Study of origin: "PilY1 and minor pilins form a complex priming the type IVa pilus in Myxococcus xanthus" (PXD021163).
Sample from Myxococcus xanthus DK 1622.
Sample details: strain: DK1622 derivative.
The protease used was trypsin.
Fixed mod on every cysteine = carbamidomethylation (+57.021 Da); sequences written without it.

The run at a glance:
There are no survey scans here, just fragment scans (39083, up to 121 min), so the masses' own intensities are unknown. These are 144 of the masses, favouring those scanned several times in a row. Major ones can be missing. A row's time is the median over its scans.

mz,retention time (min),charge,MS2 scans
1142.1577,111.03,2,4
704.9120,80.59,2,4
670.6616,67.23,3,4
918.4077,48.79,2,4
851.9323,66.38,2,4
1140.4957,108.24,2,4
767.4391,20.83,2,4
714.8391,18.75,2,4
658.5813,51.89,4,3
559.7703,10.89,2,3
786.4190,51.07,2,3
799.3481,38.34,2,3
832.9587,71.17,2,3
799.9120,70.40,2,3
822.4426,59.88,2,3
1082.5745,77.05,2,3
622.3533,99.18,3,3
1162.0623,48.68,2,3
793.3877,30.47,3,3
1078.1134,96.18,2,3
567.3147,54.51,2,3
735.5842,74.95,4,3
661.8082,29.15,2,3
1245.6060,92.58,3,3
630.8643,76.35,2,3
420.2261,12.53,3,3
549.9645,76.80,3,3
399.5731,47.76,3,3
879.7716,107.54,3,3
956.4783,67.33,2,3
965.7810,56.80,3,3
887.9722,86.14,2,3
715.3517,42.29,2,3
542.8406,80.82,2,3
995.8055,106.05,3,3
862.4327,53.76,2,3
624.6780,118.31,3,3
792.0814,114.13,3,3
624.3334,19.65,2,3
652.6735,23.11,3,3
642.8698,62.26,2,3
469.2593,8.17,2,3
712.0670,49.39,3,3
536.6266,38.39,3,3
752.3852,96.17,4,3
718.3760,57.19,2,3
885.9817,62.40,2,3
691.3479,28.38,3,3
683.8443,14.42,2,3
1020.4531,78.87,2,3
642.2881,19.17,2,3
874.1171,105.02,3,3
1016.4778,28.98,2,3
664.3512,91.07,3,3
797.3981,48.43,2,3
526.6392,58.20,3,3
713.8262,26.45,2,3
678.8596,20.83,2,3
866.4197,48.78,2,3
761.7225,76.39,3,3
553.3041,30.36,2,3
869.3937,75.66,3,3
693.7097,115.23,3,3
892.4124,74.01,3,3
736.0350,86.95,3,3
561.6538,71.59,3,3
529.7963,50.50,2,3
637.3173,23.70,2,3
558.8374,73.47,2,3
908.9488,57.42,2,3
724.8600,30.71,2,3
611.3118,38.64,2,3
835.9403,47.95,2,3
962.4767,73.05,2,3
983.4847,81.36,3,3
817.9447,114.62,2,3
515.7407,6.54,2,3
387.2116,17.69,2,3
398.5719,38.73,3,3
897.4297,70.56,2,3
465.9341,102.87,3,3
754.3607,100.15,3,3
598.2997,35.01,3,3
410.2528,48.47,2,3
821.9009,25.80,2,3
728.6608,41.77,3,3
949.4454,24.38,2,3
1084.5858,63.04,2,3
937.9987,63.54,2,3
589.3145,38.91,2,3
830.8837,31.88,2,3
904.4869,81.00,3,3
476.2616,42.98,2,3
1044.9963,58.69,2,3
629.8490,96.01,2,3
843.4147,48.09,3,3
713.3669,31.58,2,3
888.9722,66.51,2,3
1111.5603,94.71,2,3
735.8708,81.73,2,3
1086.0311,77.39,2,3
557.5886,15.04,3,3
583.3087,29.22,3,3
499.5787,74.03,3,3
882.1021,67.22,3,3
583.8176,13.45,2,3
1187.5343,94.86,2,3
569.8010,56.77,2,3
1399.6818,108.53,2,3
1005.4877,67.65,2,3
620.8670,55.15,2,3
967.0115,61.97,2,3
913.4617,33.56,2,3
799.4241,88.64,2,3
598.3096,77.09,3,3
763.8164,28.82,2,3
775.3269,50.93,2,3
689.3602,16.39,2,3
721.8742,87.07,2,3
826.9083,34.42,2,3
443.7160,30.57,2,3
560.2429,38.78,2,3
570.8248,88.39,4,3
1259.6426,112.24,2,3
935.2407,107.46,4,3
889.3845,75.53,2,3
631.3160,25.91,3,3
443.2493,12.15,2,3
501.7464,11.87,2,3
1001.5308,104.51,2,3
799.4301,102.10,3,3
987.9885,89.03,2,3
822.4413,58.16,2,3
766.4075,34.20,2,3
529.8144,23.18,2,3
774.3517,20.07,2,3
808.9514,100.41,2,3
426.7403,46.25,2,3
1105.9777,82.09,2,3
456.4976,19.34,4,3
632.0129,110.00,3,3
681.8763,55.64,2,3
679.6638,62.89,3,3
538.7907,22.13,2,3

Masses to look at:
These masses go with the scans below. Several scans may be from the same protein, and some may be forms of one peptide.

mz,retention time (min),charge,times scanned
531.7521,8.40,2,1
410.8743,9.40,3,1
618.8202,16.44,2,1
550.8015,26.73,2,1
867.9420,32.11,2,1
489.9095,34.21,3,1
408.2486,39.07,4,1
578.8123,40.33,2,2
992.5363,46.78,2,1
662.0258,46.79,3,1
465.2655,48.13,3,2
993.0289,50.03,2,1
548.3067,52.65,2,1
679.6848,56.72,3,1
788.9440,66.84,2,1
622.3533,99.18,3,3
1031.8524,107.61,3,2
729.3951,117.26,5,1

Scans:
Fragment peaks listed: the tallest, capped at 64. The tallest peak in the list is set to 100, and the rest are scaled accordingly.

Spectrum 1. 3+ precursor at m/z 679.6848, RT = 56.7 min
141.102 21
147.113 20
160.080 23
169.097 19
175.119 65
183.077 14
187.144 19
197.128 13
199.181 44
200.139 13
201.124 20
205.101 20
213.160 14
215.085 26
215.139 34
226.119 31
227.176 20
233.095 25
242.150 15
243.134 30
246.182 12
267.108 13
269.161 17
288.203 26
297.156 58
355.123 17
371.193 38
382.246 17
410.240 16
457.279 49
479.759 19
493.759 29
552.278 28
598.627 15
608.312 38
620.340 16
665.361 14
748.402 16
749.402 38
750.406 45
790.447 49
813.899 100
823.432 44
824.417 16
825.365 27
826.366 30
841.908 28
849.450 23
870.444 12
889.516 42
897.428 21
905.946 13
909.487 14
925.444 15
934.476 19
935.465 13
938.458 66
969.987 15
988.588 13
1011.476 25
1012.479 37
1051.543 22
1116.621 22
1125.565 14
Sequence: ILQHELDHLDGTLYVDR
Probability correct: 99%
Assignments:
mz,ion
175.119,y1
199.181,a2
227.176,b2
493.759,b8^2+
552.278,y4
665.361,y5
748.402,y6-H2O
823.432,y7
841.908,y14^2+
849.450,b7
897.428,y15-NH3^2+
905.946,y15^2+
938.458,y8
1051.543,y9
Likely also present: IEQVVGLYPNVK, 2+, precursor 679.89. Ions: y1 147.113, b2 243.134, y2 246.182, b3 371.193, y4 457.279, y5 620.340, y7 790.447, y8 889.516, y9 988.588

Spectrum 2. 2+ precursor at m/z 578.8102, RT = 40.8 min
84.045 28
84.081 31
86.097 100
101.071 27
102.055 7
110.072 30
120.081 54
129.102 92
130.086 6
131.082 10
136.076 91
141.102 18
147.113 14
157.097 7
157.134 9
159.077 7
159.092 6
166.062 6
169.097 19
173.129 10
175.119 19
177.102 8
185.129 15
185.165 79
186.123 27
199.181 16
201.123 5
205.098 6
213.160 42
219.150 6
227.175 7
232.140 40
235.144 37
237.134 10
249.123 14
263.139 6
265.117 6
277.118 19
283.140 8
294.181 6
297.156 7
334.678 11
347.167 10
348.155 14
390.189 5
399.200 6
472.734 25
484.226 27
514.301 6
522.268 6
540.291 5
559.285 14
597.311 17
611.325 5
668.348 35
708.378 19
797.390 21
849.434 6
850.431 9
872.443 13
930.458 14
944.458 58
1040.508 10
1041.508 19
Sequence: LVFEAIHN[Deamidated]GR
Probability correct: 99%
Assignments:
mz,ion
84.045,imm E-H2O
86.097,imm L/I
102.055,imm E
110.072,imm H
120.081,imm F
157.134,internal AI-CO
175.119,y1
185.129,internal AI
185.165,a2
213.160,b2
232.140,y2
249.123,internal FE-CO
277.118,internal FE
334.678,y6^2+
347.167,y3
348.155,internal FEA
399.200,y7^2+
472.734,y8^2+
484.226,y4
522.268,y9^2+
597.311,y5
668.348,y6
797.390,y7
944.458,y8

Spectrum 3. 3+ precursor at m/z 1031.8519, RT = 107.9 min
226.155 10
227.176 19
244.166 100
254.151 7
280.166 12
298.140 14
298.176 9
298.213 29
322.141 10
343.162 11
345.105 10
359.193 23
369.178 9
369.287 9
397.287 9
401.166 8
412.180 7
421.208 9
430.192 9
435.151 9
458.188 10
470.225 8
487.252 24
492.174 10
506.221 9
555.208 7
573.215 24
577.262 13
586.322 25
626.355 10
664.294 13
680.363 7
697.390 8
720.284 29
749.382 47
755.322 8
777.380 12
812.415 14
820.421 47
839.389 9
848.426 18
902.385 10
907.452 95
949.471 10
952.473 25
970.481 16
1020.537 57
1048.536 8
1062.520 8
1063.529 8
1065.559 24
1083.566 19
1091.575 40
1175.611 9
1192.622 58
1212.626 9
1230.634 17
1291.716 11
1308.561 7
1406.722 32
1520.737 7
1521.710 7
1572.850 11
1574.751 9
Sequence: none found

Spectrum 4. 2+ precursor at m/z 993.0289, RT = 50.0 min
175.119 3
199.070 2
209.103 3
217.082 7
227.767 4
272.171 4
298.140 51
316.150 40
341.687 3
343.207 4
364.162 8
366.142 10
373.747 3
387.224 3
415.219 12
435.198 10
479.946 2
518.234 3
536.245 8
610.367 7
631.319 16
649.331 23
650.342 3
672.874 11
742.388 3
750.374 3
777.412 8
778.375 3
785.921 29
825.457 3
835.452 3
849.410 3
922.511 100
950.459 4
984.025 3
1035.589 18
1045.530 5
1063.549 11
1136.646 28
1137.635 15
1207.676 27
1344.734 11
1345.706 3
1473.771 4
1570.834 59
Sequence: N[Deamidated]TVVPEHATLPGGTPAVAPR
Probability correct: 98%
Assignments:
mz,ion
175.119,y1
199.070,b2-H2O
209.103,internal HA
217.082,b2
272.171,y2
298.140,b3-H2O
316.150,b3
343.207,y3
364.162,internal PEH
387.224,a4
415.219,b4
435.198,internal PEHA
536.245,internal PEHAT
610.367,y6
649.331,internal PEHATL
672.874,y14^2+
750.374,a7
777.412,y16-NH3^2+
778.375,b7
785.921,y16^2+
825.457,y9
835.452,y17^2+
849.410,b8
922.511,y10
950.459,b9
984.025,precursor-H2O^2+
1035.589,y11
1045.530,b10-H2O
1063.549,b10
1136.646,y12
1207.676,y13
1344.734,y14
1473.771,y15
1570.834,y16

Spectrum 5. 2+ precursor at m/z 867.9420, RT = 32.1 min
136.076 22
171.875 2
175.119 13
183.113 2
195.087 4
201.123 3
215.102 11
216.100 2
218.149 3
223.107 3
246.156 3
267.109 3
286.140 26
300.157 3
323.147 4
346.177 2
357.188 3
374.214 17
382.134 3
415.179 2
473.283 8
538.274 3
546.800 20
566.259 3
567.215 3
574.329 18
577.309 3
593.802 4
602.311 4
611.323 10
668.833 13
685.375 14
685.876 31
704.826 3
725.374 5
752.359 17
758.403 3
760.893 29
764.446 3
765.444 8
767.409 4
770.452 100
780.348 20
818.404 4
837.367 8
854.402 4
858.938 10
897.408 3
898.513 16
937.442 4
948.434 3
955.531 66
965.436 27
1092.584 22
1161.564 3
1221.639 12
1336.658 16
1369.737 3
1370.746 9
Sequence: VDALDEHGQPVTVQAR
Probability correct: 99%
Assignments:
mz,ion
175.119,y1
183.113,internal VT-H2O
195.087,internal HG
201.123,internal VT
215.102,b2
246.156,y2
267.109,internal EH
286.140,b3
300.157,internal DAL
323.147,internal HGQ
357.188,y3-NH3
374.214,y3
382.134,internal DEH
415.179,internal DALD
473.283,y4
546.800,y10^2+
574.329,y5
602.311,y11-H2O^2+
611.323,y11^2+
668.833,y12^2+
725.374,y13^2+
752.359,a7
760.893,y14^2+
770.452,y7
780.348,b7
818.404,y15^2+
837.367,b8
858.938,precursor-H2O^2+
898.513,y8
937.442,a9
955.531,y9
965.436,b9
1092.584,y10
1221.639,y11
1336.658,y12

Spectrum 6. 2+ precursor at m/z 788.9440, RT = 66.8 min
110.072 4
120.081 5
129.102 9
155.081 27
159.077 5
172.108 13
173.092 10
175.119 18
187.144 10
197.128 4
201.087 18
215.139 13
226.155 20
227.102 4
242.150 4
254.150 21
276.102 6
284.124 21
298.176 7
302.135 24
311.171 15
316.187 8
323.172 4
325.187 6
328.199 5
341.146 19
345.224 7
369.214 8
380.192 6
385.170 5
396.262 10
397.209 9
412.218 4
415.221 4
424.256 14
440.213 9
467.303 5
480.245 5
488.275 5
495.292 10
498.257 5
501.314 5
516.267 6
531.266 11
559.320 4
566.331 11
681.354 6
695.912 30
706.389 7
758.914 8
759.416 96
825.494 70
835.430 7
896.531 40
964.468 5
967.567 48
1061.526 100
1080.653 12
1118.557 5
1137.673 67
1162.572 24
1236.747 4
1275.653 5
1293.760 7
Sequence: DAPGVGLAAPQVGVGLR
Probability correct: 99%
Assignments:
mz,ion
159.077,a2
175.119,y1
242.150,internal GLA
254.150,internal PGV
284.124,b3
311.171,internal PGVG
325.187,internal PQV
328.199,y3-NH3
341.146,b4
345.224,y3
412.218,a5
424.256,internal PGVGL
440.213,b5
495.292,internal PGVGLA
501.314,y5
681.354,b8
695.912,y15^2+
825.494,y8
896.531,y9
967.567,y10
1080.653,y11
1137.673,y12
1236.747,y13
1293.760,y14

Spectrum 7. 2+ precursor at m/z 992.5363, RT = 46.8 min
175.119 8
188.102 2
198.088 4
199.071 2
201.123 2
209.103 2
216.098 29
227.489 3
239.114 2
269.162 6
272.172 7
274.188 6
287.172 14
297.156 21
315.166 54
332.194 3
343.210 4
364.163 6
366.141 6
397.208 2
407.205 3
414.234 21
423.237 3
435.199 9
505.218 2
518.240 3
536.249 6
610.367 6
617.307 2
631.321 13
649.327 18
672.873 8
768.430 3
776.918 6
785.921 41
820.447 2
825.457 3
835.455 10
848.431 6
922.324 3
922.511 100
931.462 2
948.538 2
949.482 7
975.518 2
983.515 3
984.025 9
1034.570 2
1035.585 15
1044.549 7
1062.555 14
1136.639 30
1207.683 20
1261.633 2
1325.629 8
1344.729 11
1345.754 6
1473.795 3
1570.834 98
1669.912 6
Relative to scan 4, this peptide measures about 0.99 Da lighter. Recurring here: scan 4's y12, y13, y14, y14^2+, y15, y16, y16^2+ and y17^2+. Shifted by that mass: scan 4's b2 to 216.098, b3 to 315.166, b4 to 414.234, b8 to 848.431, b9 to 949.482.
Sequence: NTVVPEHATLPGGTPAVAPR
Probability correct: 99%
Assignments:
mz,ion
175.119,y1
188.102,a2
198.088,b2-H2O
199.071,b2-NH3
201.123,internal TV
209.103,internal HA
216.098,b2
272.172,y2
287.172,a3
297.156,b3-H2O
315.166,b3
343.210,y3
364.163,internal PEH
397.208,b4-NH3
414.234,b4
423.237,internal HATL
435.199,internal PEHA
536.249,internal PEHAT
610.367,y6
649.327,internal PEHATL
672.873,y14^2+
768.430,y8
776.918,y16-H2O^2+
785.921,y16^2+
825.457,y9
835.455,y17^2+
848.431,b8
922.511,y10
931.462,b9-H2O
949.482,b9
984.025,precursor-NH3^2+
1034.570,a10
1035.585,y11
1044.549,b10-H2O
1062.555,b10
1136.639,y12
1207.683,y13
1344.729,y14
1473.795,y15
1570.834,y16
1669.912,y17

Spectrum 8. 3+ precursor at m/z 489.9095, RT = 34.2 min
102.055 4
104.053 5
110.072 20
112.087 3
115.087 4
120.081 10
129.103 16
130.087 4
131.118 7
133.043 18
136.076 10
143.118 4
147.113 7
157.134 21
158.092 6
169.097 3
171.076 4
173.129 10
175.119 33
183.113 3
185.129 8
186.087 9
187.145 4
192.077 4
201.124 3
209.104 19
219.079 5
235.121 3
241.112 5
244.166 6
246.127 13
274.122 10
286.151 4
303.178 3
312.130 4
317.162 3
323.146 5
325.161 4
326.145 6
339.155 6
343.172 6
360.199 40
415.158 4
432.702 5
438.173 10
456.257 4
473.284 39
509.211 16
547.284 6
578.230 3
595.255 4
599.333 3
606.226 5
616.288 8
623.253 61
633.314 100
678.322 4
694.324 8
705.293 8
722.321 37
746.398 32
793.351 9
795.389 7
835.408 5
Sequence: AHNDANVLCLGQR
Probability correct: 99%
Assignments:
mz,ion
110.072,imm H
112.087,imm R-NH3
133.043,imm C(cam)
158.092,y1-NH3
175.119,y1
186.087,internal AN
209.104,b2
246.127,internal LC-CO
274.122,internal LC
286.151,y2-NH3
303.178,y2
312.130,b6^2+
317.162,y5^2+
323.146,b3
343.172,y3-NH3
360.199,y3
415.158,internal NDAN
438.173,b4
456.257,y4-NH3
473.284,y4
509.211,b5
595.255,a6
606.226,b6-NH3
616.288,y5-NH3
623.253,b6
633.314,y5
694.324,a7
705.293,b7-NH3
722.321,b7
746.398,y6
835.408,b8

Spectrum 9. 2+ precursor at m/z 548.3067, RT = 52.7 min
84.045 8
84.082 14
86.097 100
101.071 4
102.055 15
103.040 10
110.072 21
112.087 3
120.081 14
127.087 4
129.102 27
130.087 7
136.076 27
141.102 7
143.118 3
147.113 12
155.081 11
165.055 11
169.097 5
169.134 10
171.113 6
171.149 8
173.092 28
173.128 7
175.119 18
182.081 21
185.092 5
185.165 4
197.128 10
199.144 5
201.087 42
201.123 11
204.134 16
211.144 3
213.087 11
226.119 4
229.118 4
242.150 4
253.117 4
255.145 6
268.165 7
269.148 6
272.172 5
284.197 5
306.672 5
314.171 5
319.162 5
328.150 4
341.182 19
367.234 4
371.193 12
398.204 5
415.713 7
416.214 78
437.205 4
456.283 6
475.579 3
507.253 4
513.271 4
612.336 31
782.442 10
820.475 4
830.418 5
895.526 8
Sequence: AELGLPVPDKG
Probability correct: 99%
Assignments:
mz,ion
84.045,imm E-H2O
84.082,imm K-NH3
86.097,imm L/I
102.055,imm E
143.118,internal LG-CO
169.134,internal PV-CO
171.113,internal LG
173.092,a2
185.092,internal PD-CO
197.128,internal PV
201.087,b2
204.134,y2
211.144,internal LP
213.087,internal PD
268.165,internal GLP
284.197,internal LGL
306.672,y6^2+
314.171,b3
319.162,y3
341.182,internal PDK
367.234,internal GLPV
371.193,b4
398.204,y4-H2O
416.214,y4
612.336,y6
782.442,y8
895.526,y9

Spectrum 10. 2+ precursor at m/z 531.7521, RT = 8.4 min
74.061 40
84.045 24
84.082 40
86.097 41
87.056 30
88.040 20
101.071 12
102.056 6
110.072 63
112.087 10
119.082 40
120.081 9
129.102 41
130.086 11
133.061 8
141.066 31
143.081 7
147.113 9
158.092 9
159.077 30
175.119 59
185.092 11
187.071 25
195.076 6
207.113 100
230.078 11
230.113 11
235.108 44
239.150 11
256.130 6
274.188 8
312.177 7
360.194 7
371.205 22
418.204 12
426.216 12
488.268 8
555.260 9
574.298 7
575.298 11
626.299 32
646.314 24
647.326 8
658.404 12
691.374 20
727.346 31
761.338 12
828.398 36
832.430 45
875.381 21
Sequence: SFTTAENHR
Probability correct: 99%
Assignments:
mz,ion
74.061,imm T
84.045,imm E-H2O
87.056,imm N
102.056,imm E
110.072,imm H
112.087,imm R-NH3
120.081,imm F
158.092,y1-NH3
175.119,y1
207.113,a2
235.108,b2
312.177,y2
426.216,y3
555.260,y4
626.299,y5
727.346,y6
828.398,y7

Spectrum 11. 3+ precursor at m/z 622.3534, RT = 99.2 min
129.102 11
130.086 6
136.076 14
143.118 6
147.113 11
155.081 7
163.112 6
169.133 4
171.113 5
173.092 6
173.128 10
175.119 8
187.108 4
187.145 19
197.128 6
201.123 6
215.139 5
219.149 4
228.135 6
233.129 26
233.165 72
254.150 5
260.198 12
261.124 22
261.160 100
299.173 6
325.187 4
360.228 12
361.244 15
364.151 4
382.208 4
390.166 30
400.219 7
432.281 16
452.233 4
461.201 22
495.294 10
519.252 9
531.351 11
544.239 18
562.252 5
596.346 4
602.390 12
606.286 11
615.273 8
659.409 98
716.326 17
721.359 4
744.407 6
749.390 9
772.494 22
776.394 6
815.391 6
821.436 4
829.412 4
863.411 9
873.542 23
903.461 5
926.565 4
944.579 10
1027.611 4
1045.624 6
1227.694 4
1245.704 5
Sequence: IFVPYEATATLGAVATLK
Probability correct: 99%
Assignments:
mz,ion
129.102,y1-H2O
130.086,y1-NH3
136.076,imm Y
143.118,internal LG-CO
147.113,y1
155.081,internal AT-H2O
169.133,internal VP-CO
171.113,internal LG
173.092,internal AT
187.145,internal TL-CO
197.128,internal VP
215.139,internal TL
228.135,internal GAV
233.129,internal PY-CO
233.165,a2
260.198,y2
261.124,internal PY
261.160,b2
299.173,internal GAVA
360.228,b3
361.244,y3
364.151,internal YEA
390.166,internal PYE
432.281,y4
461.201,internal PYEA
531.351,y5
562.252,internal PYEAT
602.390,y6
659.409,y7
744.407,y15-H2O^2+
749.390,b6
772.494,y8
873.542,y9
903.461,b8-H2O
926.565,y10-H2O
944.579,y10
1027.611,y11-H2O
1045.624,y11
1227.694,y13-H2O
1245.704,y13

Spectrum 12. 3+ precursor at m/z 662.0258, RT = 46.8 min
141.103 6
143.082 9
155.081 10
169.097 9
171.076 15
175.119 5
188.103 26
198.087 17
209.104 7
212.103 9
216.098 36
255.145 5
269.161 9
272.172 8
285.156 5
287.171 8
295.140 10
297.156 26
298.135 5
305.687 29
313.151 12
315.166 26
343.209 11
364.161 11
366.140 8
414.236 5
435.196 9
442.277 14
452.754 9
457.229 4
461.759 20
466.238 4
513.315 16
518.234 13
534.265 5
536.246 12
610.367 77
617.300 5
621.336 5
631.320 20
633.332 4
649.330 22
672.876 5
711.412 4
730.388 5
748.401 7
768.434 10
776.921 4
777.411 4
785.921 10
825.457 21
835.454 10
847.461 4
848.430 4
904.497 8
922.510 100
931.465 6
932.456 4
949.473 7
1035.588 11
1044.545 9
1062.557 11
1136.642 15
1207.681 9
Same neutral mass as scan 7, at another charge and at about the same time. Recurring here: that scan's y9, y10, y11, y12, y13, y14^2+, y16^2+ and y17^2+.
Sequence: NTVVPEHATLPGGTPAVAPR
Probability correct: 99%
Assignments:
mz,ion
141.103,internal PA-CO
155.081,internal PG
169.097,internal PA
175.119,y1
188.103,a2
198.087,b2-H2O
209.104,internal HA
212.103,internal PGG
216.098,b2
255.145,y2-NH3
272.172,y2
287.171,a3
297.156,b3-H2O
305.687,y6^2+
313.151,internal PGGT
315.166,b3
343.209,y3
364.161,internal PEH
414.236,b4
435.196,internal PEHA
442.277,y4
452.754,y10-H2O^2+
461.759,y10^2+
466.238,b9-H2O^2+
513.315,y5
536.246,internal PEHAT
610.367,y6
649.330,internal PEHATL
672.876,y14^2+
711.412,y7
768.434,y8
776.921,y16-H2O^2+
777.411,y16-NH3^2+
785.921,y16^2+
825.457,y9
835.454,y17^2+
848.430,b8
904.497,y10-H2O
922.510,y10
931.465,b9-H2O
932.456,b9-NH3
949.473,b9
1035.588,y11
1044.545,b10-H2O
1062.557,b10
1136.642,y12
1207.681,y13

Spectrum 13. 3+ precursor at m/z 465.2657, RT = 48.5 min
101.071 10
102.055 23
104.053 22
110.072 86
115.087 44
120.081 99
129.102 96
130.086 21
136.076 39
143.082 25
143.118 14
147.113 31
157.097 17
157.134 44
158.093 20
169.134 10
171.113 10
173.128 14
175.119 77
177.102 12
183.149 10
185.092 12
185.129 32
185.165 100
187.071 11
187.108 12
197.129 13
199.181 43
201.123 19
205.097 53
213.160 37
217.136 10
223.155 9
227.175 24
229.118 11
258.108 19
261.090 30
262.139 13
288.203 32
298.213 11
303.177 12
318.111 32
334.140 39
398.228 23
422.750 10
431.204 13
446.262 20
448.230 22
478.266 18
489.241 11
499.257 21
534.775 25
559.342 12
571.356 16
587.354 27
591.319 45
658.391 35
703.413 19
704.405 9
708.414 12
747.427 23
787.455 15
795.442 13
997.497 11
Sequence: VILASDHAGLELR
Probability correct: 99%
Assignments:
mz,ion
102.055,imm E
110.072,imm H
158.093,y1-NH3
175.119,y1
185.165,a2
213.160,b2
288.203,y2
298.213,internal ILA
398.228,y7^2+
499.257,y9^2+
534.775,y10^2+
587.354,y5
591.319,y11^2+
658.391,y6
795.442,y7
997.497,y9

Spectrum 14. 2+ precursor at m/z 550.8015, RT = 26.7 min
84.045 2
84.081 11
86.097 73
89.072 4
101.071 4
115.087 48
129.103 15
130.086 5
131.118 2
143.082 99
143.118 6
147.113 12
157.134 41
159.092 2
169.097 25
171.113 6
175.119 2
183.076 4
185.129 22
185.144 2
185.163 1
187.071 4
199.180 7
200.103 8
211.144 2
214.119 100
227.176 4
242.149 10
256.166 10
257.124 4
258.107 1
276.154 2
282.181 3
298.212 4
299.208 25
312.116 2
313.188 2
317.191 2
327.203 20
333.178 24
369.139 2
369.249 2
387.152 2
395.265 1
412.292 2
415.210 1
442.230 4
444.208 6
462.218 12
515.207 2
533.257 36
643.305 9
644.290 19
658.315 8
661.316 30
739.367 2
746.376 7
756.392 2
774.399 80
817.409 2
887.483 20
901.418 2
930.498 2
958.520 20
Sequence: AAAILQAEGEK
Probability correct: 99%
Assignments:
mz,ion
84.045,imm E-H2O
84.081,imm K-NH3
86.097,imm L/I
101.071,imm Q
115.087,a2
129.103,y1-H2O
130.086,y1-NH3
143.082,b2
147.113,y1
157.134,internal AI-CO
185.129,internal AI
187.071,internal EG
199.180,internal IL-CO
214.119,b3
227.176,internal IL
242.149,internal LQ
256.166,internal AAI
258.107,internal AEG
276.154,y2
298.212,internal AIL
299.208,a4
313.188,internal LQA
327.203,b4
333.178,y3
369.249,internal AAIL
387.152,internal AEGE
442.230,internal LQAE
444.208,y4-H2O
462.218,y4
533.257,y5
643.305,y6-H2O
644.290,y6-NH3
661.316,y6
756.392,y7-H2O
774.399,y7
887.483,y8
958.520,y9
Likely also present: AQGWPEDAAR, 2+, precursor 550.76. Ions: y1 175.119, b2 200.103, b3 257.124, y3 317.191, y6 658.315, y8 901.418

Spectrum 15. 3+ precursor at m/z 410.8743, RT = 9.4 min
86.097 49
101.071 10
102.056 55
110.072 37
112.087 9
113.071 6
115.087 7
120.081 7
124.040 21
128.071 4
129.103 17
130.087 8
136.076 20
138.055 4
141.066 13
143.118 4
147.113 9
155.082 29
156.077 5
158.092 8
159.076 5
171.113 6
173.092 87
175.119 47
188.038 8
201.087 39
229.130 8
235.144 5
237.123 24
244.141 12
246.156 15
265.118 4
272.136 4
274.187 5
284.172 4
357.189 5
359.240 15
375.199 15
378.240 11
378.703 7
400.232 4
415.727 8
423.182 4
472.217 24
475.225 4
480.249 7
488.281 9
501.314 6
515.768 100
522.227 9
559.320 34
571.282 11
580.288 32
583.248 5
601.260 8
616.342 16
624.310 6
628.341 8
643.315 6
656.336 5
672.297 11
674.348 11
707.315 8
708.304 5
Sequence: AEAERDAEIAR
Probability correct: 99%
Assignments:
mz,ion
86.097,imm L/I
102.056,imm E
112.087,imm R-NH3
158.092,y1-NH3
173.092,a2
175.119,y1
201.087,b2
229.130,y2-NH3
244.141,internal RD-CO
246.156,y2
272.136,internal RD
357.189,internal AER
359.240,y3
415.727,y7^2+
472.217,internal AERD
480.249,y8^2+
488.281,y4
515.768,y9^2+
559.320,y5
571.282,y10-H2O^2+
580.288,y10^2+
656.336,y6-H2O
672.297,b6
674.348,y6

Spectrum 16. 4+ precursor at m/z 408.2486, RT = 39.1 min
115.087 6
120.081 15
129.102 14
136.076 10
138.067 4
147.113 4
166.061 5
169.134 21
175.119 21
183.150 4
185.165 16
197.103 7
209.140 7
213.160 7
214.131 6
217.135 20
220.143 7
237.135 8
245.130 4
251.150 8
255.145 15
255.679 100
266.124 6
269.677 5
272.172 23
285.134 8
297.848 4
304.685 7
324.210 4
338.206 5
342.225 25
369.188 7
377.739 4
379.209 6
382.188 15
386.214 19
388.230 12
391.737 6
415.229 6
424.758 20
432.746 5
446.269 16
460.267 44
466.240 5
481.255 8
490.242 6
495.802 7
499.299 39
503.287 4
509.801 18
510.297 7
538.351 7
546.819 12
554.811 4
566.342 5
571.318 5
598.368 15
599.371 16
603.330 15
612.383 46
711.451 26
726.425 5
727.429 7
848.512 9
Sequence: GRKPVPFHVLINPR
Probability correct: 99%
Assignments:
mz,ion
120.081,imm F
175.119,y1
185.165,internal VL-CO
197.103,b2-NH3
209.140,internal HV-CO
213.160,internal VL
214.131,b2
217.135,internal PF-CO
220.143,b4^2+
237.135,internal HV
245.130,internal PF
255.145,y2-NH3
269.677,b5^2+
272.172,y2
285.134,internal FH
342.225,b3
369.188,y3-NH3
382.188,internal PFH
386.214,y3
391.737,b7^2+
424.758,y7^2+
460.267,b8^2+
481.255,internal VPFH
499.299,y4
509.801,b9^2+
538.351,b5
546.819,y9^2+
566.342,b10^2+
612.383,y5
711.451,y6
848.512,y7

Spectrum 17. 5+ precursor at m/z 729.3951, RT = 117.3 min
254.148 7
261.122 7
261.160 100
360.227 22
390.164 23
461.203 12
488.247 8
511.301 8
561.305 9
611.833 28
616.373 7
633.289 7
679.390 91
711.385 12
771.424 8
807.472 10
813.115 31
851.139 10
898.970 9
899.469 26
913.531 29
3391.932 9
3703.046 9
Sequence: IFVPYEATATLGAVATLKEVFAQTGDAAKPAPAPAR
Probability correct: 90%
Assignments:
mz,ion
261.122,internal PY
261.160,b2
360.227,b3
390.164,internal PYE
461.203,internal PYEA
511.301,y5
561.305,y12^2+
611.833,y13^2+
633.289,internal PYEATA
679.390,y7
711.385,y15^2+
813.115,y25^3+
898.970,y18^2+

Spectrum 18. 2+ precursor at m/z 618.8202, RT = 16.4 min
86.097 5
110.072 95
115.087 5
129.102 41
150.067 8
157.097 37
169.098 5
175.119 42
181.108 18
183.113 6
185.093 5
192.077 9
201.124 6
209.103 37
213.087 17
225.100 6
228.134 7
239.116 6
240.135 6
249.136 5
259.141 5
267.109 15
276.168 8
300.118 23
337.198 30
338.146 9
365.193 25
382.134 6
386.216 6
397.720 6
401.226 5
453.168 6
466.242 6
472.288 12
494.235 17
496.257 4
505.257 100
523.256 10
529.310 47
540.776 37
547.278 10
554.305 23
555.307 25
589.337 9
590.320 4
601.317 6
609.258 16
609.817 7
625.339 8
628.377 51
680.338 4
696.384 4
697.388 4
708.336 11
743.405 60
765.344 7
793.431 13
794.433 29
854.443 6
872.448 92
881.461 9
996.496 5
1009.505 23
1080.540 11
Sequence: GVAHEDVGPVTR
Probability correct: 99%
Assignments:
mz,ion
110.072,imm H
129.102,a2
157.097,b2
175.119,y1
181.108,internal AH-CO
183.113,internal VT-H2O
201.124,internal VT
209.103,internal AH
228.134,b3
239.116,internal HE-CO
259.141,y2-NH3
267.109,internal HE
276.168,y2
337.198,a4
338.146,internal AHE
365.193,b4
382.134,internal HED
466.242,a5
472.288,y4
494.235,b5
496.257,y9-H2O^2+
505.257,y9^2+
529.310,y5
540.776,y10^2+
609.258,b6
609.817,precursor-H2O^2+
628.377,y6
680.338,a7
708.336,b7
743.405,y7
854.443,y8-H2O
872.448,y8
1009.505,y9
1080.540,y10

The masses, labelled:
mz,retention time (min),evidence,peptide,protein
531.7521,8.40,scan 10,SFTTAENHR,def
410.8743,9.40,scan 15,AEAERDAEIAR,Protein QmcA (Q1D5A9)
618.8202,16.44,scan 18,GVAHEDVGPVTR,rpiB
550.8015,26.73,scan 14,AAAILQAEGEK,Protein QmcA (Q1D5A9)
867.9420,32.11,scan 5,VDALDEHGQPVTVQAR,def
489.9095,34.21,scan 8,AHNDANVLCLGQR,rpiB
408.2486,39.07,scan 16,GRKPVPFHVLINPR,def
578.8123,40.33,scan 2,LVFEAIHN[Deamidated]GR,Protein QmcA (Q1D5A9)
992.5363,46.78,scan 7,NTVVPEHATLPGGTPAVAPR,Protein QmcA (Q1D5A9)
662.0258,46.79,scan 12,NTVVPEHATLPGGTPAVAPR,Protein QmcA (Q1D5A9)
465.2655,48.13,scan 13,VILASDHAGLELR,rpiB
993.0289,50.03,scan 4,N[Deamidated]TVVPEHATLPGGTPAVAPR,Protein QmcA (Q1D5A9)
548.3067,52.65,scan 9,AELGLPVPDKG,def
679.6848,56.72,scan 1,ILQHELDHLDGTLYVDR,def
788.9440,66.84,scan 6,DAPGVGLAAPQVGVGLR,def
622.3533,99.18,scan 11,IFVPYEATATLGAVATLK,Protein QmcA (Q1D5A9)
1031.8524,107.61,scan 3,no label,-
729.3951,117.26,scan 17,IFVPYEATATLGAVATLKEVFAQTGDAAKPAPAPAR,Protein QmcA (Q1D5A9)

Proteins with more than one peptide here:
- Scans 1, 5, 6, 9, 10 and 16: 6 peptides of Peptide deformylase (def, Q1D6Y1). These scans cover residues 43-59, 82-95, 128-143, 149-165, 170-178 and 191-201 of its 201 residues.
- Scans 2, 4, 7, 11, 12, 14, 15 and 17: 6 peptides of Protein QmcA (MXAN_3984, Q1D5A9). These scans cover residues 209-219, 226-236, 257-266, 290-325 and 338-357 of its 368 residues.
- Scans 8, 13 and 18: 3 peptides of Ribose 5-phosphate isomerase B (rpiB, Q1D344). These scans cover residues 3-15, 26-37 and 97-109 of its 147 residues.